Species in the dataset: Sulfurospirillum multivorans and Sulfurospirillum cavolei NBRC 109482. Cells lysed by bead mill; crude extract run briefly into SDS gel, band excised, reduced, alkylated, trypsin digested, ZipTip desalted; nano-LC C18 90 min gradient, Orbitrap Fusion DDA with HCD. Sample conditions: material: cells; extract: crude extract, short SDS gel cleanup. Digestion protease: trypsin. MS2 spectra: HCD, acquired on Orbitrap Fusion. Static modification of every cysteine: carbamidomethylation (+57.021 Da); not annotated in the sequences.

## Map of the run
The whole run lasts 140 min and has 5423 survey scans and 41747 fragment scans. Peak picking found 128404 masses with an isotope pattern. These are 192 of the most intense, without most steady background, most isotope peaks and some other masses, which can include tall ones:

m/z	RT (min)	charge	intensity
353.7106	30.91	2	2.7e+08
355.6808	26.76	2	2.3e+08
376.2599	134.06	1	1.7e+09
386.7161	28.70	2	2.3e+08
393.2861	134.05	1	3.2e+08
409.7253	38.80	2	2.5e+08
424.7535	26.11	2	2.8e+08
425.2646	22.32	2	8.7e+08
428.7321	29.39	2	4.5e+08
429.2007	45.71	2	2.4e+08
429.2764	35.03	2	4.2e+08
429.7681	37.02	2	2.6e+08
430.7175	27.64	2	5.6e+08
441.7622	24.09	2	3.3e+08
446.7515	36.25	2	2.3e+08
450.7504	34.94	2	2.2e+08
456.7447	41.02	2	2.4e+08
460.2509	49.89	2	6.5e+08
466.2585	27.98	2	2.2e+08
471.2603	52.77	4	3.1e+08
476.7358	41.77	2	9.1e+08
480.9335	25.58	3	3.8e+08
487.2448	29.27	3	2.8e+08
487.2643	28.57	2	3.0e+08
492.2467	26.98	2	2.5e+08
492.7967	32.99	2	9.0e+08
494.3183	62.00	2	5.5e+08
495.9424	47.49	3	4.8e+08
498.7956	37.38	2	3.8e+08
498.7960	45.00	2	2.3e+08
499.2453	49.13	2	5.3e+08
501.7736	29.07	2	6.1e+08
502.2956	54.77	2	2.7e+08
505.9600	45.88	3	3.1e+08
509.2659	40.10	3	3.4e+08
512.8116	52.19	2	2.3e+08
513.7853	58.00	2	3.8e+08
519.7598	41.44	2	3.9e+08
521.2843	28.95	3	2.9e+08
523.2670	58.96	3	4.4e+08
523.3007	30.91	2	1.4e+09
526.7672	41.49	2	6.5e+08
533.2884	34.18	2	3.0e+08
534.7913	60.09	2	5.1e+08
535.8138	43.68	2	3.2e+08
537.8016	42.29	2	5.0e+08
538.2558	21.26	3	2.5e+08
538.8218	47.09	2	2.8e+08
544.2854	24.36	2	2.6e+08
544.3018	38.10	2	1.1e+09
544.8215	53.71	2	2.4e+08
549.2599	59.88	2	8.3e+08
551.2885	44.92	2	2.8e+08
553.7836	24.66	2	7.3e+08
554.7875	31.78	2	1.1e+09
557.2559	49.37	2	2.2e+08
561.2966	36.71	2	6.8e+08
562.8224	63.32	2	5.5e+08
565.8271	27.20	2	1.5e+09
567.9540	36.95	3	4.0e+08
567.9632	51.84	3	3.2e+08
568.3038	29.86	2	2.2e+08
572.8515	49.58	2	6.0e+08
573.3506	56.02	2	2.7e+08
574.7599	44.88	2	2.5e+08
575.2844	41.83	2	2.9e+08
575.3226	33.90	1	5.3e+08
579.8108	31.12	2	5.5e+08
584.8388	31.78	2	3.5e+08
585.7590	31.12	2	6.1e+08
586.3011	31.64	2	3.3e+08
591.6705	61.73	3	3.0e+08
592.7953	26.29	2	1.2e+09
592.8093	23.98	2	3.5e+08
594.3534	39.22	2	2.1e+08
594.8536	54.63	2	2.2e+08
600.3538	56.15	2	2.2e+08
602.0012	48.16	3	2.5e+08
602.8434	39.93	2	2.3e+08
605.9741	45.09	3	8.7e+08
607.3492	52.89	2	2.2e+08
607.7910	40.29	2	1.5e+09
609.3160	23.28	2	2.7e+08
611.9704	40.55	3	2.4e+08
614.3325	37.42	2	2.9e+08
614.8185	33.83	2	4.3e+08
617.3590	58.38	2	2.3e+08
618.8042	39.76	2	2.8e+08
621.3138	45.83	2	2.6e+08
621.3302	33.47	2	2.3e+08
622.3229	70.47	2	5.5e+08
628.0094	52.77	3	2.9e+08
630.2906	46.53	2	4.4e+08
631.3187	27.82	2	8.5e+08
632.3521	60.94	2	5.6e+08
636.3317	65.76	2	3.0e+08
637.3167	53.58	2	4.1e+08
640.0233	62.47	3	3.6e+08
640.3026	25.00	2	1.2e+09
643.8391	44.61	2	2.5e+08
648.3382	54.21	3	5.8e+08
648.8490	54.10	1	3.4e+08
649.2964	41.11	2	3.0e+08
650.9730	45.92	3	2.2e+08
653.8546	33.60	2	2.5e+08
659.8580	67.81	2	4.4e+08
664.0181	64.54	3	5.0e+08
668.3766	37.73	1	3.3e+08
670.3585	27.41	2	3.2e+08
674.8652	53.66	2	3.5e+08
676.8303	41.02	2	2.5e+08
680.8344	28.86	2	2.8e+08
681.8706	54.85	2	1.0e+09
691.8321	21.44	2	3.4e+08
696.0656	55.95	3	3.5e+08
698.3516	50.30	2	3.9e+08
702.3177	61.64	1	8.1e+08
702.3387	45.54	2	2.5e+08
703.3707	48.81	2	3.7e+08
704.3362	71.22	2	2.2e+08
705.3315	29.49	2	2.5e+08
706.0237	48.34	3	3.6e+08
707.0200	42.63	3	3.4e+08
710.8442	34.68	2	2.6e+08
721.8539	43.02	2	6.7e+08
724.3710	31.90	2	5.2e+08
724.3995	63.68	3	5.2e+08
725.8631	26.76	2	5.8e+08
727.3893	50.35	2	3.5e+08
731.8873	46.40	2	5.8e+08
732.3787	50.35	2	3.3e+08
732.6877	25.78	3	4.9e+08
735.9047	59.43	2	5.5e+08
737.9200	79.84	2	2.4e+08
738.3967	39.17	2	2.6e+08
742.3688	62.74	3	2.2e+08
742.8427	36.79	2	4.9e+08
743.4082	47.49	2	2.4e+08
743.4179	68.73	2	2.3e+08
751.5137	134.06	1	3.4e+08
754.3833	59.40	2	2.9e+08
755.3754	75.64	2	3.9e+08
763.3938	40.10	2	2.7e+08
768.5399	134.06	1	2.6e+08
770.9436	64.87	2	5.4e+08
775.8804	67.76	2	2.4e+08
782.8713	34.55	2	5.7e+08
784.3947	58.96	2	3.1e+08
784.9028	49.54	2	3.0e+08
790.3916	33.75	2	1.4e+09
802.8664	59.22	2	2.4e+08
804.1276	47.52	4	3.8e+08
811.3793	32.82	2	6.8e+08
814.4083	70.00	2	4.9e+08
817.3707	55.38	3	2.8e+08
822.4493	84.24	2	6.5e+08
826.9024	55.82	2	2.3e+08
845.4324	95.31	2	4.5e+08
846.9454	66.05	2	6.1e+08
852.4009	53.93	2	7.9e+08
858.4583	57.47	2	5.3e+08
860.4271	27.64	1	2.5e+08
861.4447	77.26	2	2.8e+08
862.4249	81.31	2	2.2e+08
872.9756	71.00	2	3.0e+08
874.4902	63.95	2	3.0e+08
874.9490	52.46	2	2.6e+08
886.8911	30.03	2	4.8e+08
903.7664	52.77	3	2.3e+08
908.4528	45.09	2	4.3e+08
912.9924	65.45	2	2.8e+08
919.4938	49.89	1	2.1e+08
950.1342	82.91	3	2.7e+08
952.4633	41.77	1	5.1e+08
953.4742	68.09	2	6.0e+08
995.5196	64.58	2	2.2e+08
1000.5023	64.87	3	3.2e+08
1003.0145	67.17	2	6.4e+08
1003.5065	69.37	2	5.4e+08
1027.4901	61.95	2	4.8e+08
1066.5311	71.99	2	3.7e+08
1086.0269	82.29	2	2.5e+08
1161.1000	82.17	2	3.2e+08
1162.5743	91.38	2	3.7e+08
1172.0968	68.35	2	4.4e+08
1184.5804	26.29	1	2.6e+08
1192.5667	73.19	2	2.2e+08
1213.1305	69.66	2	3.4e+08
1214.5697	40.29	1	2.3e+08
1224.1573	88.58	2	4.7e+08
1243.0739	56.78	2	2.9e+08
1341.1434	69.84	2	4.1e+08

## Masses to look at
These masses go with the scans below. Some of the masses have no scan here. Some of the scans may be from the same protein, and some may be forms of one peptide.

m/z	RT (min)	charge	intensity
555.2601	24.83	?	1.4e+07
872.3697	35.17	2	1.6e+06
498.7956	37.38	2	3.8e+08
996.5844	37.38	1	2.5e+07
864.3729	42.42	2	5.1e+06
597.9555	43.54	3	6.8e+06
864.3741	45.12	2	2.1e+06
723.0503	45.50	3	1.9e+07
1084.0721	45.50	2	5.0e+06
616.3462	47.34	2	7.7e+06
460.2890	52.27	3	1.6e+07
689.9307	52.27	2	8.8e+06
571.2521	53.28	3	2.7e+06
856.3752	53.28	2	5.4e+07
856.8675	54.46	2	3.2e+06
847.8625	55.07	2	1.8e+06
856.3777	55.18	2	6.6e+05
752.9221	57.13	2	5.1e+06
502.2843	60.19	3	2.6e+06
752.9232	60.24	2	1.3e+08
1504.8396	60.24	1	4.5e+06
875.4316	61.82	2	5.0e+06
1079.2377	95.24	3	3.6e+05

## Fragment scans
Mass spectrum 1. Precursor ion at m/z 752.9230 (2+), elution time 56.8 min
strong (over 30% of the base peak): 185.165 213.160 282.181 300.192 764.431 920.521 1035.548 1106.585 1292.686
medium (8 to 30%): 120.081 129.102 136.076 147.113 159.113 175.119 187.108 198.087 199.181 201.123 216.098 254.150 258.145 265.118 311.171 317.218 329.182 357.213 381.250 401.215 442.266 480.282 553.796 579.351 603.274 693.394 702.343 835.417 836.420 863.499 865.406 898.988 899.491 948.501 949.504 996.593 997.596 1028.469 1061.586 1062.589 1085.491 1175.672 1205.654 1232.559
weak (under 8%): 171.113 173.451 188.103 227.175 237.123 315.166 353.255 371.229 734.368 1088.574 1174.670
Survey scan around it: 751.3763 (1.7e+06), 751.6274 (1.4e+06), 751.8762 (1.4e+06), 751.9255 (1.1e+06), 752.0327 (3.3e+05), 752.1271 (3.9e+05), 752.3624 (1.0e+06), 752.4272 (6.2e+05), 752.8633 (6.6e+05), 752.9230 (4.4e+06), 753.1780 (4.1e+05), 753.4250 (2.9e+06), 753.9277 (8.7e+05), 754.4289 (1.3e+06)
Peak labels:
147.113 → y1 +K
317.218 → y3 +GL
480.282 → y4 +Y
579.351 → y5 +V
693.394 → y6 +N
764.431 → y7 +A
863.499 → y8 +V
920.521 → y9 +G
1035.548 → y10 +D
1106.585 → y11 +A
553.796 → y11^2
1205.654 → y12 +V
1292.686 → y13 +S
213.160 → b2 +VI
300.192 → b3 +S
129.102 → y1-H2O
1088.574 → y11-H2O
282.181 → b3-H2O
381.250 → b4-H2O
185.165 → a2
159.113 → internal SV-CO
171.113 → internal VA
187.108 → internal SV
201.123 → internal IS
258.145 → internal SVA
371.229 → internal ISVA
136.076 → imm. Y
Candidate: VISVADGVANVYGLK
Estimated probability: 0.99
From: ATP synthase subunit alpha (atpA, A0AA86AK57)
Further peaks fit a co-eluting peptide: ATVFGYYVSDPER (2+), giving y1 175.119, y3 401.215, y5 603.274, y6 702.343, y7 865.406, y8 1028.469, y9 1085.491, y10 1232.559

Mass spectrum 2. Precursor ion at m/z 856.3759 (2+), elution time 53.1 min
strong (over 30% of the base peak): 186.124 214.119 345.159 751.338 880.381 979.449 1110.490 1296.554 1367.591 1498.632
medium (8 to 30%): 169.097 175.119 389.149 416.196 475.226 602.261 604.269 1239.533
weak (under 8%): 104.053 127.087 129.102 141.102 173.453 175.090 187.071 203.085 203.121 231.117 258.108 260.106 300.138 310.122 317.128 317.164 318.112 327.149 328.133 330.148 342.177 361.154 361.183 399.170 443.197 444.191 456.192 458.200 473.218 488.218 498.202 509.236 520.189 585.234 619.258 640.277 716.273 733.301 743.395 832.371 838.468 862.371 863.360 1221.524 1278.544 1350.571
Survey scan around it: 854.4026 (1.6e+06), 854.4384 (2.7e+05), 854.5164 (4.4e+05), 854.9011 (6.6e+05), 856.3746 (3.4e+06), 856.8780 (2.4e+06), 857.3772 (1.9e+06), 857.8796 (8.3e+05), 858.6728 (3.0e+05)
Peak labels:
175.119 → y1 +R
361.183 → y3 +GE
475.226 → y4 +N
604.269 → y5 +E
751.338 → y6 +F
880.381 → y7 +E
979.449 → y8 +V
1110.490 → y9 +M
1239.533 → y10 +E
1296.554 → y11 +G
1367.591 → y12 +A
1498.632 → y13 +M
214.119 → b2 +NV
345.159 → b3 +M
416.196 → b4 +A
473.218 → b5 +G
602.261 → b6 +E
733.301 → b7 +M
832.371 → b8 +V
458.200 → y4-NH3
862.371 → y7-H2O
863.360 → y7-NH3
1221.524 → y10-H2O
1278.544 → y11-H2O
1350.571 → y12-NH3
327.149 → b3-H2O
328.133 → b3-NH3
399.170 → b4-NH3
456.192 → b5-NH3
585.234 → b6-NH3
716.273 → b7-NH3
186.124 → a2
317.164 → a3
175.090 → internal MA-CO
187.071 → internal GE
203.085 → internal MA
203.121 → internal VM-CO
231.117 → internal VM
258.108 → internal AGE
260.106 → internal MAG
318.112 → internal GEM
389.149 → internal MAGE
104.053 → imm. M
Candidate: NVMAGEMVEFENGER
Estimated probability: 0.99
From: ATP synthase subunit alpha (atpA, A0AA86AK57)

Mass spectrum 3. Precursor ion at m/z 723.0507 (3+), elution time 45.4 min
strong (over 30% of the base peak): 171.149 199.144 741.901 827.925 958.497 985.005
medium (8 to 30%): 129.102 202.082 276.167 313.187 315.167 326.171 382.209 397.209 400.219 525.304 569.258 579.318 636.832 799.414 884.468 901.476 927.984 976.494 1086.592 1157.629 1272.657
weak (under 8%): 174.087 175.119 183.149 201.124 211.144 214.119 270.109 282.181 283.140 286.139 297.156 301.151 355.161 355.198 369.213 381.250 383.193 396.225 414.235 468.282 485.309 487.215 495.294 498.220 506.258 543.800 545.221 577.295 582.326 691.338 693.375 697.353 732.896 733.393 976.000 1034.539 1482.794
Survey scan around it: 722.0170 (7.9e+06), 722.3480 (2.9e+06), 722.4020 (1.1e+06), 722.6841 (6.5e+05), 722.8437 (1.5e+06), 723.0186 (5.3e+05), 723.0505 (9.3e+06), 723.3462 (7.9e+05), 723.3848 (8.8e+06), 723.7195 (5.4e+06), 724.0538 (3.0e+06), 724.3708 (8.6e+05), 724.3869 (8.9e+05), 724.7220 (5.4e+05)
Peak labels:
175.119 → y1 +R
276.167 → y2 +T
506.258 → y4 +TE
577.295 → y5 +A
691.338 → y6 +N
901.476 → y8 +PI
958.497 → y9 +G
1086.592 → y10 +K
543.800 → y10^2
1157.629 → y11 +A
579.318 → y11^2
1272.657 → y12 +D
636.832 → y12^2
693.375 → y13^2 +I
1482.794 → y14 +P
741.901 → y14^2
799.414 → y15^2 +D
827.925 → y16^2 +G
884.468 → y17^2 +L
927.984 → y18^2 +S
985.005 → y19^2 +N
1034.539 → y20^2 +V
199.144 → b2 +VV
313.187 → b3 +N
400.219 → b4 +S
732.896 → y14-H2O^2
733.393 → y14-NH3^2
976.000 → y19-H2O^2
976.494 → y19-NH3^2
382.209 → b4-H2O
383.193 → b4-NH3
495.294 → b5-H2O
171.149 → a2
174.087 → internal NS-CO
183.149 → internal PI-CO
201.124 → internal SL
202.082 → internal NS
211.144 → internal PI
214.119 → internal VN
270.109 → internal GDP
283.140 → internal VNS-H2O
286.139 → internal LGD
297.156 → internal NSL-H2O
301.151 → internal VNS
315.167 → internal NSL
326.171 → internal DPI
396.225 → internal PINA
397.209 → internal PIDA
414.235 → internal VNSL
525.304 → internal PIDAK
582.326 → internal PIDAKG
Candidate: VVNSLGDPIDAKGPINATETR
Estimated probability: 0.99
From: ATP synthase subunit alpha (atpA, A0AA86AK57)

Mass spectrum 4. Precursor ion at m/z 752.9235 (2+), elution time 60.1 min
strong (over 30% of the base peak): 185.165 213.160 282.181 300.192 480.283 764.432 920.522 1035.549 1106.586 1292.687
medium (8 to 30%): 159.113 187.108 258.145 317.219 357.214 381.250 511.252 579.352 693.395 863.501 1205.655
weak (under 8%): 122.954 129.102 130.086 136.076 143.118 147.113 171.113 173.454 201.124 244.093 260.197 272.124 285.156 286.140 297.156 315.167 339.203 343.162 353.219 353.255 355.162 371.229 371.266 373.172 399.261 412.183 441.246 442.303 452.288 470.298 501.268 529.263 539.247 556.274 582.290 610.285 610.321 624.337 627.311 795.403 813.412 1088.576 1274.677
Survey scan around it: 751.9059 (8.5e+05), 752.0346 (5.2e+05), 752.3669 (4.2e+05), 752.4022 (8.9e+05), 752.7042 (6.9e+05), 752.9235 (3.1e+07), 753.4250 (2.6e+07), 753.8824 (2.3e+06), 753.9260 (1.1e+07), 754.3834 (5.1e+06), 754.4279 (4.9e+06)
Same precursor as scan 1, but 3 min later. Shared peaks include scan 1's y6, y7, y8, y9, y10, y11, y12 and y13.
Peak labels:
147.113 → y1 +K
260.197 → y2 +L
317.219 → y3 +G
480.283 → y4 +Y
579.352 → y5 +V
693.395 → y6 +N
764.432 → y7 +A
863.501 → y8 +V
920.522 → y9 +G
1035.549 → y10 +D
1106.586 → y11 +A
1205.655 → y12 +V
1292.687 → y13 +S
213.160 → b2 +VI
300.192 → b3 +S
399.261 → b4 +V
470.298 → b5 +A
129.102 → y1-H2O
130.086 → y1-NH3
1088.576 → y11-H2O
1274.677 → y13-H2O
282.181 → b3-H2O
381.250 → b4-H2O
452.288 → b5-H2O
624.337 → b7-H2O
185.165 → a2
371.266 → a4
442.303 → a5
143.118 → internal VA-CO
159.113 → internal SV-CO
171.113 → internal VA
187.108 → internal SV
201.124 → internal IS
244.093 → internal ADG
258.145 → internal SVA
272.124 → internal DGV
285.156 → internal VAN
286.140 → internal VAD
343.162 → internal VADG
371.229 → internal ISVA
373.172 → internal SVAD
136.076 → imm. Y
Candidate: VISVADGVANVYGLK
Estimated probability: 0.99
From: ATP synthase subunit alpha (atpA, A0AA86AK57)

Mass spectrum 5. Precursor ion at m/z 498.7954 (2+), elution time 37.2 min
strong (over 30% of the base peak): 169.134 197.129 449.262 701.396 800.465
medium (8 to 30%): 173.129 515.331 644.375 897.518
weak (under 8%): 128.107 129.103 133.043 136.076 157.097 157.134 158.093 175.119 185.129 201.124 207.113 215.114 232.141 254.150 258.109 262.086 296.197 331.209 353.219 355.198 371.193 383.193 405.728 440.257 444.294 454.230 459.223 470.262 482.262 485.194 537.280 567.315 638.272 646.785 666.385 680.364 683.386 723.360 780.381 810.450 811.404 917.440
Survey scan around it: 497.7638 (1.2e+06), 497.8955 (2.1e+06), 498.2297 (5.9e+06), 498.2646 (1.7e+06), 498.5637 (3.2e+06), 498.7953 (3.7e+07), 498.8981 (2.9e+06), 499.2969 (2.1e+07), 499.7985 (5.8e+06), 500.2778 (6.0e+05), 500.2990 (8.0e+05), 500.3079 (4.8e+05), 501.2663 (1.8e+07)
Peak labels:
175.119 → y1 +R
232.141 → y2 +G
331.209 → y3 +V
444.294 → y4 +L
515.331 → y5 +A
644.375 → y6 +E
701.396 → y7 +G
800.465 → y8 +V
897.518 → y9 +P
449.262 → y9^2
197.129 → b2 +VP
296.197 → b3 +V
353.219 → b4 +G
482.262 → b5 +E
666.385 → b7 +AL
158.093 → y1-NH3
215.114 → y2-NH3
683.386 → y7-H2O
440.257 → y9-H2O^2
169.134 → a2
129.103 → internal VG-CO
157.097 → internal VG
157.134 → internal AL-CO
185.129 → internal AL
254.150 → internal PVG
258.109 → internal GEA
371.193 → internal GEAL
383.193 → internal PVGE
454.230 → internal PVGEA
567.315 → internal PVGEAL
Candidate: VPVGEALVGR
Estimated probability: 0.99
From: ATP synthase subunit alpha (atpA, A0AA86AK57)
Further peaks fit a co-eluting peptide: TVCTNHGWGSAFR (3+), giving b2 201.124, y5 537.280, y6 723.360, y7 780.381, y8 917.440

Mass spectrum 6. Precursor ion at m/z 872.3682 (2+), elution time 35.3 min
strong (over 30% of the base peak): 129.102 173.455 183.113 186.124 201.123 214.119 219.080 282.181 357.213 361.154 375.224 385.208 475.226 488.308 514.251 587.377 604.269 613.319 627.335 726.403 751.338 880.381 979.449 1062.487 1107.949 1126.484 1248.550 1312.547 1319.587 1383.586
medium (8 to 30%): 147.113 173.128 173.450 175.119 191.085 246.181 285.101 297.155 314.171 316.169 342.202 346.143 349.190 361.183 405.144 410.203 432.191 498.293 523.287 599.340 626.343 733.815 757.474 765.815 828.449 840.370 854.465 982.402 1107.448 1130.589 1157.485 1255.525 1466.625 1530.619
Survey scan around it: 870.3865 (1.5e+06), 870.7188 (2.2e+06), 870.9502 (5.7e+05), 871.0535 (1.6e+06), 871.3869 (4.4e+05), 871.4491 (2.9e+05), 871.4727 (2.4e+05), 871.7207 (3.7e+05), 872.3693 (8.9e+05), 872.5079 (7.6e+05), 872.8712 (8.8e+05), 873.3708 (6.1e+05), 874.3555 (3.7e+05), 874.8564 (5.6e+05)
Relative to scan 2, this peptide measures about 31.98 Da heavier. Recurring here: scan 2's b2, y1, y3, y4, y5, y6, y7 and y8. Moved by the same mass: scan 2's y13 to 1530.619.
Peak labels:
175.119 → y1 +R
361.183 → y3 +GE
475.226 → y4 +N
604.269 → y5 +E
751.338 → y6 +F
880.381 → y7 +E
979.449 → y8 +V
1126.484 → y9 +M[+15.9949]
1255.525 → y10 +E
1312.547 → y11 +G
1383.586 → y12 +A
1530.619 → y13 +M[+15.9949]
765.815 → y13^2
214.119 → b2 +NV
361.154 → b3 +M[+15.9949]
432.191 → b4 +A
1062.487 → y9-CH4SO
1248.550 → y11-CH4SO
1319.587 → y12-CH4SO
1466.625 → y13-CH4SO
733.815 → y13-CH4SO^2
297.155 → b3-CH4SO
186.124 → a2
840.370 → p-CH4SO^2
405.144 → internal M[+15.9949]AGE
Candidate: NVM[+15.9949]AGEM[+15.9949]VEFENGER
Estimated probability: 0.99
From: ATP synthase subunit alpha (atpA, A0AA86AK57)

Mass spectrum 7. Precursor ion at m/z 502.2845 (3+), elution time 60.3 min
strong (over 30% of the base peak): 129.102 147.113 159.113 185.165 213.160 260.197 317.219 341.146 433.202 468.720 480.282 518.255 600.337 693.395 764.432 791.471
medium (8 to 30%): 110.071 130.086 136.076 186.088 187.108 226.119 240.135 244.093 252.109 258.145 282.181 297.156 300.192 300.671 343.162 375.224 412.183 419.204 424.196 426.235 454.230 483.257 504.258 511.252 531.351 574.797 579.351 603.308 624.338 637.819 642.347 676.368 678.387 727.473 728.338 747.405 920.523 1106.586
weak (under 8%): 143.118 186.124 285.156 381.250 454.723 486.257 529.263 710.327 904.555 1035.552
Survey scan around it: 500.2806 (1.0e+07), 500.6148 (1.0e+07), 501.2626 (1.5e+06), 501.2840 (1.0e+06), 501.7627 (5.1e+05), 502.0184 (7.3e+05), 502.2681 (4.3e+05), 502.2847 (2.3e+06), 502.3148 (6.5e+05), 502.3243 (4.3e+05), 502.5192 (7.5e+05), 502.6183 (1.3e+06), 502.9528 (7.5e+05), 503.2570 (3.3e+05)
Same neutral mass as scan 1, in a different charge state, but 3 min later. Shared peaks include that scan's y3, y4, y5, y6, y7, y9, y10 and y11.
Peak labels:
147.113 → y1 +K
260.197 → y2 +L
317.219 → y3 +G
159.113 → y3^2
480.282 → y4 +Y
579.351 → y5 +V
693.395 → y6 +N
764.432 → y7 +A
920.523 → y9 +GV
1035.552 → y10 +D
1106.586 → y11 +A
213.160 → b2 +VI
300.192 → b3 +S
642.347 → b7
129.102 → y1-H2O
130.086 → y1-NH3
676.368 → y6-NH3
747.405 → y7-NH3
282.181 → b3-H2O
381.250 → b4-H2O
624.338 → b7-H2O
185.165 → a2
186.088 → internal AN
187.108 → internal SV
240.135 → internal SVA-H2O
244.093 → internal ADG
258.145 → internal SVA
285.156 → internal VAN
343.162 → internal VADG
136.076 → imm. Y
Candidate: VISVADGVANVYGLK
Estimated probability: 0.99
From: ATP synthase subunit alpha (atpA, A0AA86AK57)

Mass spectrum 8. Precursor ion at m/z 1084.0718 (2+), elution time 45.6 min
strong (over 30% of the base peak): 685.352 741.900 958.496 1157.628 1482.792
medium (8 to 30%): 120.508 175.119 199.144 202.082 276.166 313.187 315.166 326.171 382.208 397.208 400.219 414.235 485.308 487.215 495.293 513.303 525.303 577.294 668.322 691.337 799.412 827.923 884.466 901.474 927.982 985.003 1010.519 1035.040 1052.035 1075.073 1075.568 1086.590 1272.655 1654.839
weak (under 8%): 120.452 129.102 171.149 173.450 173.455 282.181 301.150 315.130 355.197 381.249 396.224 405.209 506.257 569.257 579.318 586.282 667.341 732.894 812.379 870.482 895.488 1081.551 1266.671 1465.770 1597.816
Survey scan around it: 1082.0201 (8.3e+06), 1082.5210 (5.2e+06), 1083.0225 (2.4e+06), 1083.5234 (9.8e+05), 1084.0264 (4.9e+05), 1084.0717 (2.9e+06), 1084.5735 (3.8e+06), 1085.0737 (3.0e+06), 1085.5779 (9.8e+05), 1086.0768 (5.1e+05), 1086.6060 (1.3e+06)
Same neutral mass as scan 3, in a different charge state and at about the same time. Shared peaks include scan 3's y12, y14, y14^2, y15^2, y16^2, y17^2, y18^2 and y19^2.
Peak labels:
175.119 → y1 +R
276.166 → y2 +T
405.209 → y3 +E
506.257 → y4 +T
577.294 → y5 +A
691.337 → y6 +N
901.474 → y8 +PI
958.496 → y9 +G
1086.590 → y10 +K
1157.628 → y11 +A
579.318 → y11^2
1272.655 → y12 +D
1482.792 → y14 +PI
741.900 → y14^2
1597.816 → y15 +D
799.412 → y15^2
1654.839 → y16 +G
827.923 → y16^2
884.466 → y17^2 +L
927.982 → y18^2 +S
985.003 → y19^2 +N
199.144 → b2 +VV
313.187 → b3 +N
400.219 → b4 +S
513.303 → b5 +L
685.352 → b7 +GD
895.488 → b9 +PI
1010.519 → b10 +D
1081.551 → b11 +A
1266.671 → b13 +KG
1465.770 → y14-NH3
732.894 → y14-H2O^2
382.208 → b4-H2O
495.293 → b5-H2O
667.341 → b7-H2O
668.322 → b7-NH3
171.149 → a2
485.308 → a5
1075.073 → p-H2O^2
1075.568 → p-NH3^2
202.082 → internal NS
301.150 → internal VNS
315.166 → internal NSL
326.171 → internal DPI
396.224 → internal PINA
397.208 → internal PIDA
414.235 → internal VNSL
525.303 → internal PIDAK
Candidate: VVNSLGDPIDAKGPINATETR
Estimated probability: 0.99
From: ATP synthase subunit alpha (atpA, A0AA86AK57)

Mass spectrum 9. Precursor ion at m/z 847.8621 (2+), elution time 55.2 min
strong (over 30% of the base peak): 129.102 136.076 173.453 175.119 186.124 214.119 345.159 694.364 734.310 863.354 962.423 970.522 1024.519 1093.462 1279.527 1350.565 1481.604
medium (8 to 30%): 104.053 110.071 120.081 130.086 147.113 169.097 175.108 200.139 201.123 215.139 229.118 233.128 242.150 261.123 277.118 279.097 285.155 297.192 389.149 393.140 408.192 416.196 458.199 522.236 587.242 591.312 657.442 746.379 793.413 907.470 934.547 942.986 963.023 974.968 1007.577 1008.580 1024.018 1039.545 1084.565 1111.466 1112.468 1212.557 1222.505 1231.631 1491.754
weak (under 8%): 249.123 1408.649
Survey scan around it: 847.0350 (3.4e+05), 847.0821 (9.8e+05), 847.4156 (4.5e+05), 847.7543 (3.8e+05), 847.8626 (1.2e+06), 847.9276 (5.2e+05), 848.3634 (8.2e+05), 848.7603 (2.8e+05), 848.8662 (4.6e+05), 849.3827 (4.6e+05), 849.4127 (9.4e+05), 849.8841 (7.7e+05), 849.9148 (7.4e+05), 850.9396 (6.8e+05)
Compared with scan 2, the neutral mass is about 17.03 Da lighter. Shared peaks include scan 2's b2, b3, b4 and y1. Shifted by that mass: that scan's y4 to 458.199, y5 to 587.242, y6 to 734.310, y7 to 863.354, y8 to 962.423.
Peak labels:
175.119 → y1 +R
458.199 → y4 +N[-17.0265]GE
587.242 → y5 +E
734.310 → y6 +F
863.354 → y7 +E
962.423 → y8 +V
1093.462 → y9 +M
1222.505 → y10 +E
1279.527 → y11 +G
1350.565 → y12 +A
1481.604 → y13 +M
214.119 → b2 +NV
345.159 → b3 +M
416.196 → b4 +A
186.124 → a2
201.123 → internal VE-CO
229.118 → internal VE
249.123 → internal EF-CO
277.118 → internal EF
389.149 → internal MAGE
104.053 → imm. M
120.081 → imm. F
Candidate: NVMAGEMVEFEN[-17.0265]GER
Estimated probability: 0.70
From: ATP synthase subunit alpha (atpA, A0AA86AK57), if the peptide is right

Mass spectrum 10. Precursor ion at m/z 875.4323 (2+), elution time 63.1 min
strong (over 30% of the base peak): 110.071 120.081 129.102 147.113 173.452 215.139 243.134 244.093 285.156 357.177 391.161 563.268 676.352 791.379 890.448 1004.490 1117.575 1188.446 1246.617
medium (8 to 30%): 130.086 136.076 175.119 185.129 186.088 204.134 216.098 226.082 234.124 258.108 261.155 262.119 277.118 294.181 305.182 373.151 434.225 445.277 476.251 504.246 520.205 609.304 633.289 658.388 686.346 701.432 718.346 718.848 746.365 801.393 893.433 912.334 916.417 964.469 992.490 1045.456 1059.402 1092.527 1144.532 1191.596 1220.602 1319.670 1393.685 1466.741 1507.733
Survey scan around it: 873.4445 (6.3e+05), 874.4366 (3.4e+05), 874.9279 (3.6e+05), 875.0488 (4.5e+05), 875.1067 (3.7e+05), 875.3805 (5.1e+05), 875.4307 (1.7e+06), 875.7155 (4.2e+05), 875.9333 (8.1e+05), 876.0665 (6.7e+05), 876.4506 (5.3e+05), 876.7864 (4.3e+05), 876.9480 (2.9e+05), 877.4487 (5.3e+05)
Peak labels:
147.113 → y1 +K
204.134 → y2 +G
305.182 → y3 +T
434.225 → y4 +E
563.268 → y5 +E
676.352 → y6 +I
791.379 → y7 +D
890.448 → y8 +V
1004.490 → y9 +N
1117.575 → y10 +L
1246.617 → y11 +E
1393.685 → y12 +F
1507.733 → y13 +N
243.134 → b2 +IE
357.177 → b3 +N
504.246 → b4 +F
633.289 → b5 +E
129.102 → y1-H2O
130.086 → y1-NH3
215.139 → a2
476.251 → a4
216.098 → internal EN-CO
226.082 → internal EN-H2O
234.124 → internal NF-CO
244.093 → internal EN
262.119 → internal NF
277.118 → internal FE
373.151 → internal ENF-H2O
391.161 → internal ENF
520.205 → internal ENFE
120.081 → imm. F
Candidate: IENFELNVDIEETGK
Estimated probability: 0.99
From: ATP synthase subunit alpha (atpA, A0AA86AK57)

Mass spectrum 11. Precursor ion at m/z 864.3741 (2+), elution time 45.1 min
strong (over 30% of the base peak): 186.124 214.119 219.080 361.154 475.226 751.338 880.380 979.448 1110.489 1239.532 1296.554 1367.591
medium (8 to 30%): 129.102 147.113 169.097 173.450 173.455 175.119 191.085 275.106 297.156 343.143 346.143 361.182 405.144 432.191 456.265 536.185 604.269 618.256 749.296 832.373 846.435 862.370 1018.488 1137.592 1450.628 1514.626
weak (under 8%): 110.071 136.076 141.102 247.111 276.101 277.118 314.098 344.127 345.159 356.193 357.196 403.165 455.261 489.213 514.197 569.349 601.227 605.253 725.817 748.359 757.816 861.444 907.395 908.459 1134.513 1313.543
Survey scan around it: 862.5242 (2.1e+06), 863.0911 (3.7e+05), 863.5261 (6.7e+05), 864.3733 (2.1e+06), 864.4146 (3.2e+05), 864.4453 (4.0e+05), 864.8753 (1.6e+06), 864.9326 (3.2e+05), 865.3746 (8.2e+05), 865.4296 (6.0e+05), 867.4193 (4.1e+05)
Compared with scan 6, the neutral mass is about 15.99 Da lighter. Recurring here: that scan's b4, y1, y3, y4, y5, y6, y7 and y8. Shifted by that mass: scan 6's y9 to 1110.489, y10 to 1239.532, y11 to 1296.554, y12 to 1367.591, y13 to 1514.626.
Peak labels:
175.119 → y1 +R
361.182 → y3 +GE
475.226 → y4 +N
604.269 → y5 +E
751.338 → y6 +F
880.380 → y7 +E
979.448 → y8 +V
1110.489 → y9 +M
1239.532 → y10 +E
1296.554 → y11 +G
1367.591 → y12 +A
1514.626 → y13 +M[+15.9949]
757.816 → y13^2
214.119 → b2 +NV
361.154 → b3 +M[+15.9949]
432.191 → b4 +A
489.213 → b5 +G
618.256 → b6 +E
749.296 → b7 +M
862.370 → y7-H2O
1450.628 → y13-CH4SO
725.817 → y13-CH4SO^2
297.156 → b3-CH4SO
343.143 → b3-H2O
344.127 → b3-NH3
601.227 → b6-NH3
186.124 → a2
832.373 → p-CH4SO^2
191.085 → internal M[+15.9949]A-CO
219.080 → internal M[+15.9949]A
247.111 → internal VM[+15.9949]
276.101 → internal M[+15.9949]AG
277.118 → internal EF
405.144 → internal M[+15.9949]AGE
Candidate: NVM[+15.9949]AGEMVEFENGER
Estimated probability: 0.99
From: ATP synthase subunit alpha (atpA, A0AA86AK57)

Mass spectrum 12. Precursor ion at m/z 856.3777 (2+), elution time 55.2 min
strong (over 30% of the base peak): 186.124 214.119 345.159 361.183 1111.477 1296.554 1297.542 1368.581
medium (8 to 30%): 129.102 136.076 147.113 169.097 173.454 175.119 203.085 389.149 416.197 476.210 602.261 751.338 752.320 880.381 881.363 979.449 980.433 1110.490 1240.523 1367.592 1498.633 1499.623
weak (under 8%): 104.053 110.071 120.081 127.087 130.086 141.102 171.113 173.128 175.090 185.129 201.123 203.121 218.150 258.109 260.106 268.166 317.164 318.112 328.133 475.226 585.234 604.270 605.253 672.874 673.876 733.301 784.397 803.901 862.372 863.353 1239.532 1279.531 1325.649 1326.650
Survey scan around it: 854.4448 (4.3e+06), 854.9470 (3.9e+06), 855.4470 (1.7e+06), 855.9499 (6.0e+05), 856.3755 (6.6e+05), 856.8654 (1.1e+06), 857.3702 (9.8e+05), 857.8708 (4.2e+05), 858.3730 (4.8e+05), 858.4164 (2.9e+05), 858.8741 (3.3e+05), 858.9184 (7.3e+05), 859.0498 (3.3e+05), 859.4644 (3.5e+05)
Same precursor as scan 2, but 2 min later. Recurring here: scan 2's y6, y7, y8, y9, y10, y11, y12 and y13.
Peak labels:
175.119 → y1 +R
361.183 → y3 +GE
475.226 → y4 +N
604.270 → y5 +E
751.338 → y6 +F
880.381 → y7 +E
979.449 → y8 +V
1110.490 → y9 +M
1239.532 → y10 +E
1296.554 → y11 +G
1367.592 → y12 +A
1498.633 → y13 +M
214.119 → b2 +NV
345.159 → b3 +M
416.197 → b4 +A
602.261 → b6 +GE
733.301 → b7 +M
862.372 → y7-H2O
863.353 → y7-NH3
1279.531 → y11-NH3
328.133 → b3-NH3
585.234 → b6-NH3
186.124 → a2
317.164 → a3
175.090 → internal MA-CO
203.085 → internal MA
258.109 → internal AGE
260.106 → internal MAG
318.112 → internal GEM
389.149 → internal MAGE
104.053 → imm. M
120.081 → imm. F
1499.623 → y13+i
Candidate: NVMAGEMVEFENGER
Estimated probability: 0.99
From: ATP synthase subunit alpha (atpA, A0AA86AK57)

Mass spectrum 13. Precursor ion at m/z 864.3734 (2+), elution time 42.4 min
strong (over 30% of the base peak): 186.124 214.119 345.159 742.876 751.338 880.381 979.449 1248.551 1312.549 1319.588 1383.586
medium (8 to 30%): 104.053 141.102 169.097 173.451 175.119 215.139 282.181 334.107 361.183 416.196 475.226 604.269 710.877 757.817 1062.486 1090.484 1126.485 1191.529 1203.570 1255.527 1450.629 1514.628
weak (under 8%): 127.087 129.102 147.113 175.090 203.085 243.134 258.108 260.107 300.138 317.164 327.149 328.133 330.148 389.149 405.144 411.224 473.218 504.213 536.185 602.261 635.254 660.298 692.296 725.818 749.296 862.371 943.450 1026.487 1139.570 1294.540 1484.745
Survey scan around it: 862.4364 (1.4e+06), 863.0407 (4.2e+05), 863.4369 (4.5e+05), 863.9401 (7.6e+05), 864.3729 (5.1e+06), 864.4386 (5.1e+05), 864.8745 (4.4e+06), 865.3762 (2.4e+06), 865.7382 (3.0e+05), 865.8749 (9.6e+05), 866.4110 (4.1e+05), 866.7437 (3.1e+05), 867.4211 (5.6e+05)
The same precursor as scan 11, but 3 min earlier. A modification may sit on another residue here, which would move the fragments between the two sites. The peaks in common include that scan's y3, y4, y5, y6, y7, y8, y13 and y13^2.
Peak labels:
175.119 → y1 +R
361.183 → y3 +GE
475.226 → y4 +N
604.269 → y5 +E
751.338 → y6 +F
880.381 → y7 +E
979.449 → y8 +V
1126.485 → y9 +M[+15.9949]
1255.527 → y10 +E
1312.549 → y11 +G
1383.586 → y12 +A
692.296 → y12^2
1514.628 → y13 +M
757.817 → y13^2
214.119 → b2 +NV
345.159 → b3 +M
416.196 → b4 +A
473.218 → b5 +G
602.261 → b6 +E
749.296 → b7 +M[+15.9949]
862.371 → y7-H2O
1062.486 → y9-CH4SO
1191.529 → y10-CH4SO
1248.551 → y11-CH4SO
1294.540 → y11-H2O
1319.588 → y12-CH4SO
660.298 → y12-CH4SO^2
1450.629 → y13-CH4SO
725.818 → y13-CH4SO^2
327.149 → b3-H2O
328.133 → b3-NH3
186.124 → a2
317.164 → a3
175.090 → internal MA-CO
203.085 → internal MA
258.108 → internal AGE
260.107 → internal MAG
334.107 → internal GEM[+15.9949]
389.149 → internal MAGE
405.144 → internal AGEM[+15.9949]
104.053 → imm. M
Candidate: NVMAGEM[+15.9949]VEFENGER
Estimated probability: 0.99
From: ATP synthase subunit alpha (atpA, A0AA86AK57)

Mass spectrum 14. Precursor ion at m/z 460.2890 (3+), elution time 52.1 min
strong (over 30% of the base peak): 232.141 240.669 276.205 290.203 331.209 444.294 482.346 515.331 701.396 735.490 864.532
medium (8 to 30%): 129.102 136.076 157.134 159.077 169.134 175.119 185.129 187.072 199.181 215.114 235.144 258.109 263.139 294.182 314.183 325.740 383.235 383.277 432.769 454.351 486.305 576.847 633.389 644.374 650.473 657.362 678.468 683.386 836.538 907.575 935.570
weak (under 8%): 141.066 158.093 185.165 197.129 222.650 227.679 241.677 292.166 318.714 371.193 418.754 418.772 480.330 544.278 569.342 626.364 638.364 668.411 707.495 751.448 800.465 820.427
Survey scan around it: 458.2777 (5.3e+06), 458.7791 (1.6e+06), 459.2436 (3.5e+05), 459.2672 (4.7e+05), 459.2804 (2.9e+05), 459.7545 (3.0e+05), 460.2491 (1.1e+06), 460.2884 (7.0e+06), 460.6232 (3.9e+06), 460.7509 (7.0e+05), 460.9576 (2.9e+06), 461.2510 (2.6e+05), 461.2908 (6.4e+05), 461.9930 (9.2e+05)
Against scan 5, this peptide measures about 382.27 Da heavier. The peaks in common include that scan's y1, y2, y3, y4, y5, y6, y7 and y8. Shifted by that mass: scan 5's b3 to 678.468 (b6 here), b4 to 735.490 (b7 here), b5 to 864.532 (b8 here).
Peak labels:
175.119 → y1 +R
232.141 → y2 +G
331.209 → y3 +V
444.294 → y4 +L
222.650 → y4^2
515.331 → y5 +A
644.374 → y6 +E
701.396 → y7 +G
800.465 → y8 +V
576.847 → y11^2 +RVP
633.389 → y12^2 +L
383.277 → b3 +LLR
482.346 → b4 +V
241.677 → b4^2
290.203 → b5^2 +P
678.468 → b6 +V
735.490 → b7 +G
864.532 → b8 +E
432.769 → b8^2
935.570 → b9 +A
158.093 → y1-NH3
215.114 → y2-NH3
314.183 → y3-NH3
626.364 → y6-H2O
683.386 → y7-H2O
199.181 → a2
454.351 → a4
650.473 → a6
707.495 → a7
836.538 → a8
907.575 → a9
157.134 → internal AL-CO
159.077 → internal GE-CO
169.134 → internal VP-CO
185.129 → internal AL
187.072 → internal GE
197.129 → internal VP
258.109 → internal GEA
371.193 → internal GEAL
Candidate: LLRVPVGEALVGR
Estimated probability: 0.99
From: ATP synthase subunit alpha (atpA, A0AA86AK57)

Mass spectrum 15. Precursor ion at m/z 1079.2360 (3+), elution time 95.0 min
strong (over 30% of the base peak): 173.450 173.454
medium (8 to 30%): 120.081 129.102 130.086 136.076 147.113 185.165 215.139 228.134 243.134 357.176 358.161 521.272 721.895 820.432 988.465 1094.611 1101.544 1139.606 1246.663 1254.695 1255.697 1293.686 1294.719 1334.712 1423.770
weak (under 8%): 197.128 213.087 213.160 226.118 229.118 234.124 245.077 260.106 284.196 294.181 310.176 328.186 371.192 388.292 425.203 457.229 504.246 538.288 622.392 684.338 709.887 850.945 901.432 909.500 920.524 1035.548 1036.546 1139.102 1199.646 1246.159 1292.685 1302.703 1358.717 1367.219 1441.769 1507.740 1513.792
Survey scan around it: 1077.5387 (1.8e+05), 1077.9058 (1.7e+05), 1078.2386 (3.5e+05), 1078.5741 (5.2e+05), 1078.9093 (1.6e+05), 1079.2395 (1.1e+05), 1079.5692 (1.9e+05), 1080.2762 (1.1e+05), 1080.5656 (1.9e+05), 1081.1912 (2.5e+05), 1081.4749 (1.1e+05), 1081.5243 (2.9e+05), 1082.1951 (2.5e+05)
Against scan 10, the neutral mass is about 1485.84 Da heavier. Recurring here: that scan's b2, b3, b4 and y1.
Peak labels:
147.113 → y1 +K
920.524 → y9
1035.548 → y10 +D
1292.685 → y13 +SVA
1139.102 → y22^2
243.134 → b2 +IE
357.176 → b3 +N
504.246 → b4 +F
129.102 → y1-H2O
130.086 → y1-NH3
1293.686 → y25-NH3^2
215.139 → a2
120.081 → imm. F
136.076 → imm. Y
1036.546 → y10+i
1139.606 → y22^2+i
Candidate: IENFELNVDIEETGKVISVADGVANVYGLK
Estimated probability: 0.90
From: ATP synthase subunit alpha (atpA, A0AA86AK57)

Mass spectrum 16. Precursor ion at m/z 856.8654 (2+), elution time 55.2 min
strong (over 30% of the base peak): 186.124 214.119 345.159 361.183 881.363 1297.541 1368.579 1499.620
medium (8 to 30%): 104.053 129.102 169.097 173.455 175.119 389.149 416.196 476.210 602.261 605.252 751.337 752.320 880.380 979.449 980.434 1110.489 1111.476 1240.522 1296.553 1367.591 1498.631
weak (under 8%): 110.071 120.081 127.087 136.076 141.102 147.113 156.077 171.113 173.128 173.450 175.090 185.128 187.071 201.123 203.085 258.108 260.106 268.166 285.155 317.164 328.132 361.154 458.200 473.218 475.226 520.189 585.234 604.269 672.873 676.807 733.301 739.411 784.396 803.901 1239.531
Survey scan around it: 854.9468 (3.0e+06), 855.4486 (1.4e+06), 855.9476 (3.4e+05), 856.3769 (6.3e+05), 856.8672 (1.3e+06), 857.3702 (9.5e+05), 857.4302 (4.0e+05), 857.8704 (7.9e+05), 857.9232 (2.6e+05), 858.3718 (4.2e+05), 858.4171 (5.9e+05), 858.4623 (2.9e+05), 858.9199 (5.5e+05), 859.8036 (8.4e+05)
Against scan 12, this peptide measures about 0.98 Da heavier. Recurring here: that scan's b2, b3, b4, b6, b7, y1 and y3. Shifted by that mass: scan 12's y4 to 476.210, y5 to 605.252, y6 to 752.320, y7 to 881.363, y8 to 980.434.
Peak labels:
175.119 → y1 +R
361.183 → y3 +GE
476.210 → y4 +N[+0.9840]
605.252 → y5 +E
752.320 → y6 +F
881.363 → y7 +E
980.434 → y8 +V
1111.476 → y9 +M
1240.522 → y10 +E
1297.541 → y11 +G
1368.579 → y12 +A
1499.620 → y13 +M
214.119 → b2 +NV
345.159 → b3 +M
416.196 → b4 +A
473.218 → b5 +G
602.261 → b6 +E
733.301 → b7 +M
458.200 → y4-H2O
328.132 → b3-NH3
585.234 → b6-NH3
186.124 → a2
317.164 → a3
175.090 → internal MA-CO
187.071 → internal GE
203.085 → internal MA
258.108 → internal AGE
260.106 → internal MAG
389.149 → internal MAGE
104.053 → imm. M
120.081 → imm. F
Candidate: NVMAGEMVEFEN[+0.9840]GER
Estimated probability: 0.95
From: ATP synthase subunit alpha (atpA, A0AA86AK57)

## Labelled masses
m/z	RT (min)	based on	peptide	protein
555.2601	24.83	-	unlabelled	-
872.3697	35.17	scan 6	NVM[+15.9949]AGEM[+15.9949]VEFENGER	atpA
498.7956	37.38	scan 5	VPVGEALVGR	atpA
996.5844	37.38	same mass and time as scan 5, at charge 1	VPVGEALVGR	atpA
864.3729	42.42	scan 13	NVMAGEM[+15.9949]VEFENGER	atpA
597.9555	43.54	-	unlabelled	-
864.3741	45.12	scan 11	NVM[+15.9949]AGEMVEFENGER	atpA
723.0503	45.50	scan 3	VVNSLGDPIDAKGPINATETR	atpA
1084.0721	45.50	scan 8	VVNSLGDPIDAKGPINATETR	atpA
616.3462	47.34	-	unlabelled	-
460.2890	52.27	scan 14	LLRVPVGEALVGR	atpA
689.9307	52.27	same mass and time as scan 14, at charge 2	LLRVPVGEALVGR	atpA
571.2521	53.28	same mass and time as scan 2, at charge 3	NVMAGEMVEFENGER	atpA
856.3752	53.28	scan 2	NVMAGEMVEFENGER	atpA
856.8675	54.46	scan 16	NVMAGEMVEFEN[+0.9840]GER	atpA
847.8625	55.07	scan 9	NVMAGEMVEFEN[-17.0265]GER (uncertain)	atpA, if the peptide is right
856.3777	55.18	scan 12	NVMAGEMVEFENGER	atpA
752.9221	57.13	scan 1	VISVADGVANVYGLK	atpA
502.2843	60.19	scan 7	VISVADGVANVYGLK	atpA
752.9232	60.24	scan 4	VISVADGVANVYGLK	atpA
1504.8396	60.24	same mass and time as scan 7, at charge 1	VISVADGVANVYGLK	atpA
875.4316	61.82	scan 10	IENFELNVDIEETGK	atpA
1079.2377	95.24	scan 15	IENFELNVDIEETGKVISVADGVANVYGLK	atpA

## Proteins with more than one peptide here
- Scans 1, 2, 3, 4, 5, 6, 7, 8, 10, 11, 12, 13, 14, 15 and 16: 7 peptides of ATP synthase subunit alpha (atpA, A0AA86AK57). These scans cover residues 18-62 and 96-129 of its 505 residues. Scan 9 may belong here too.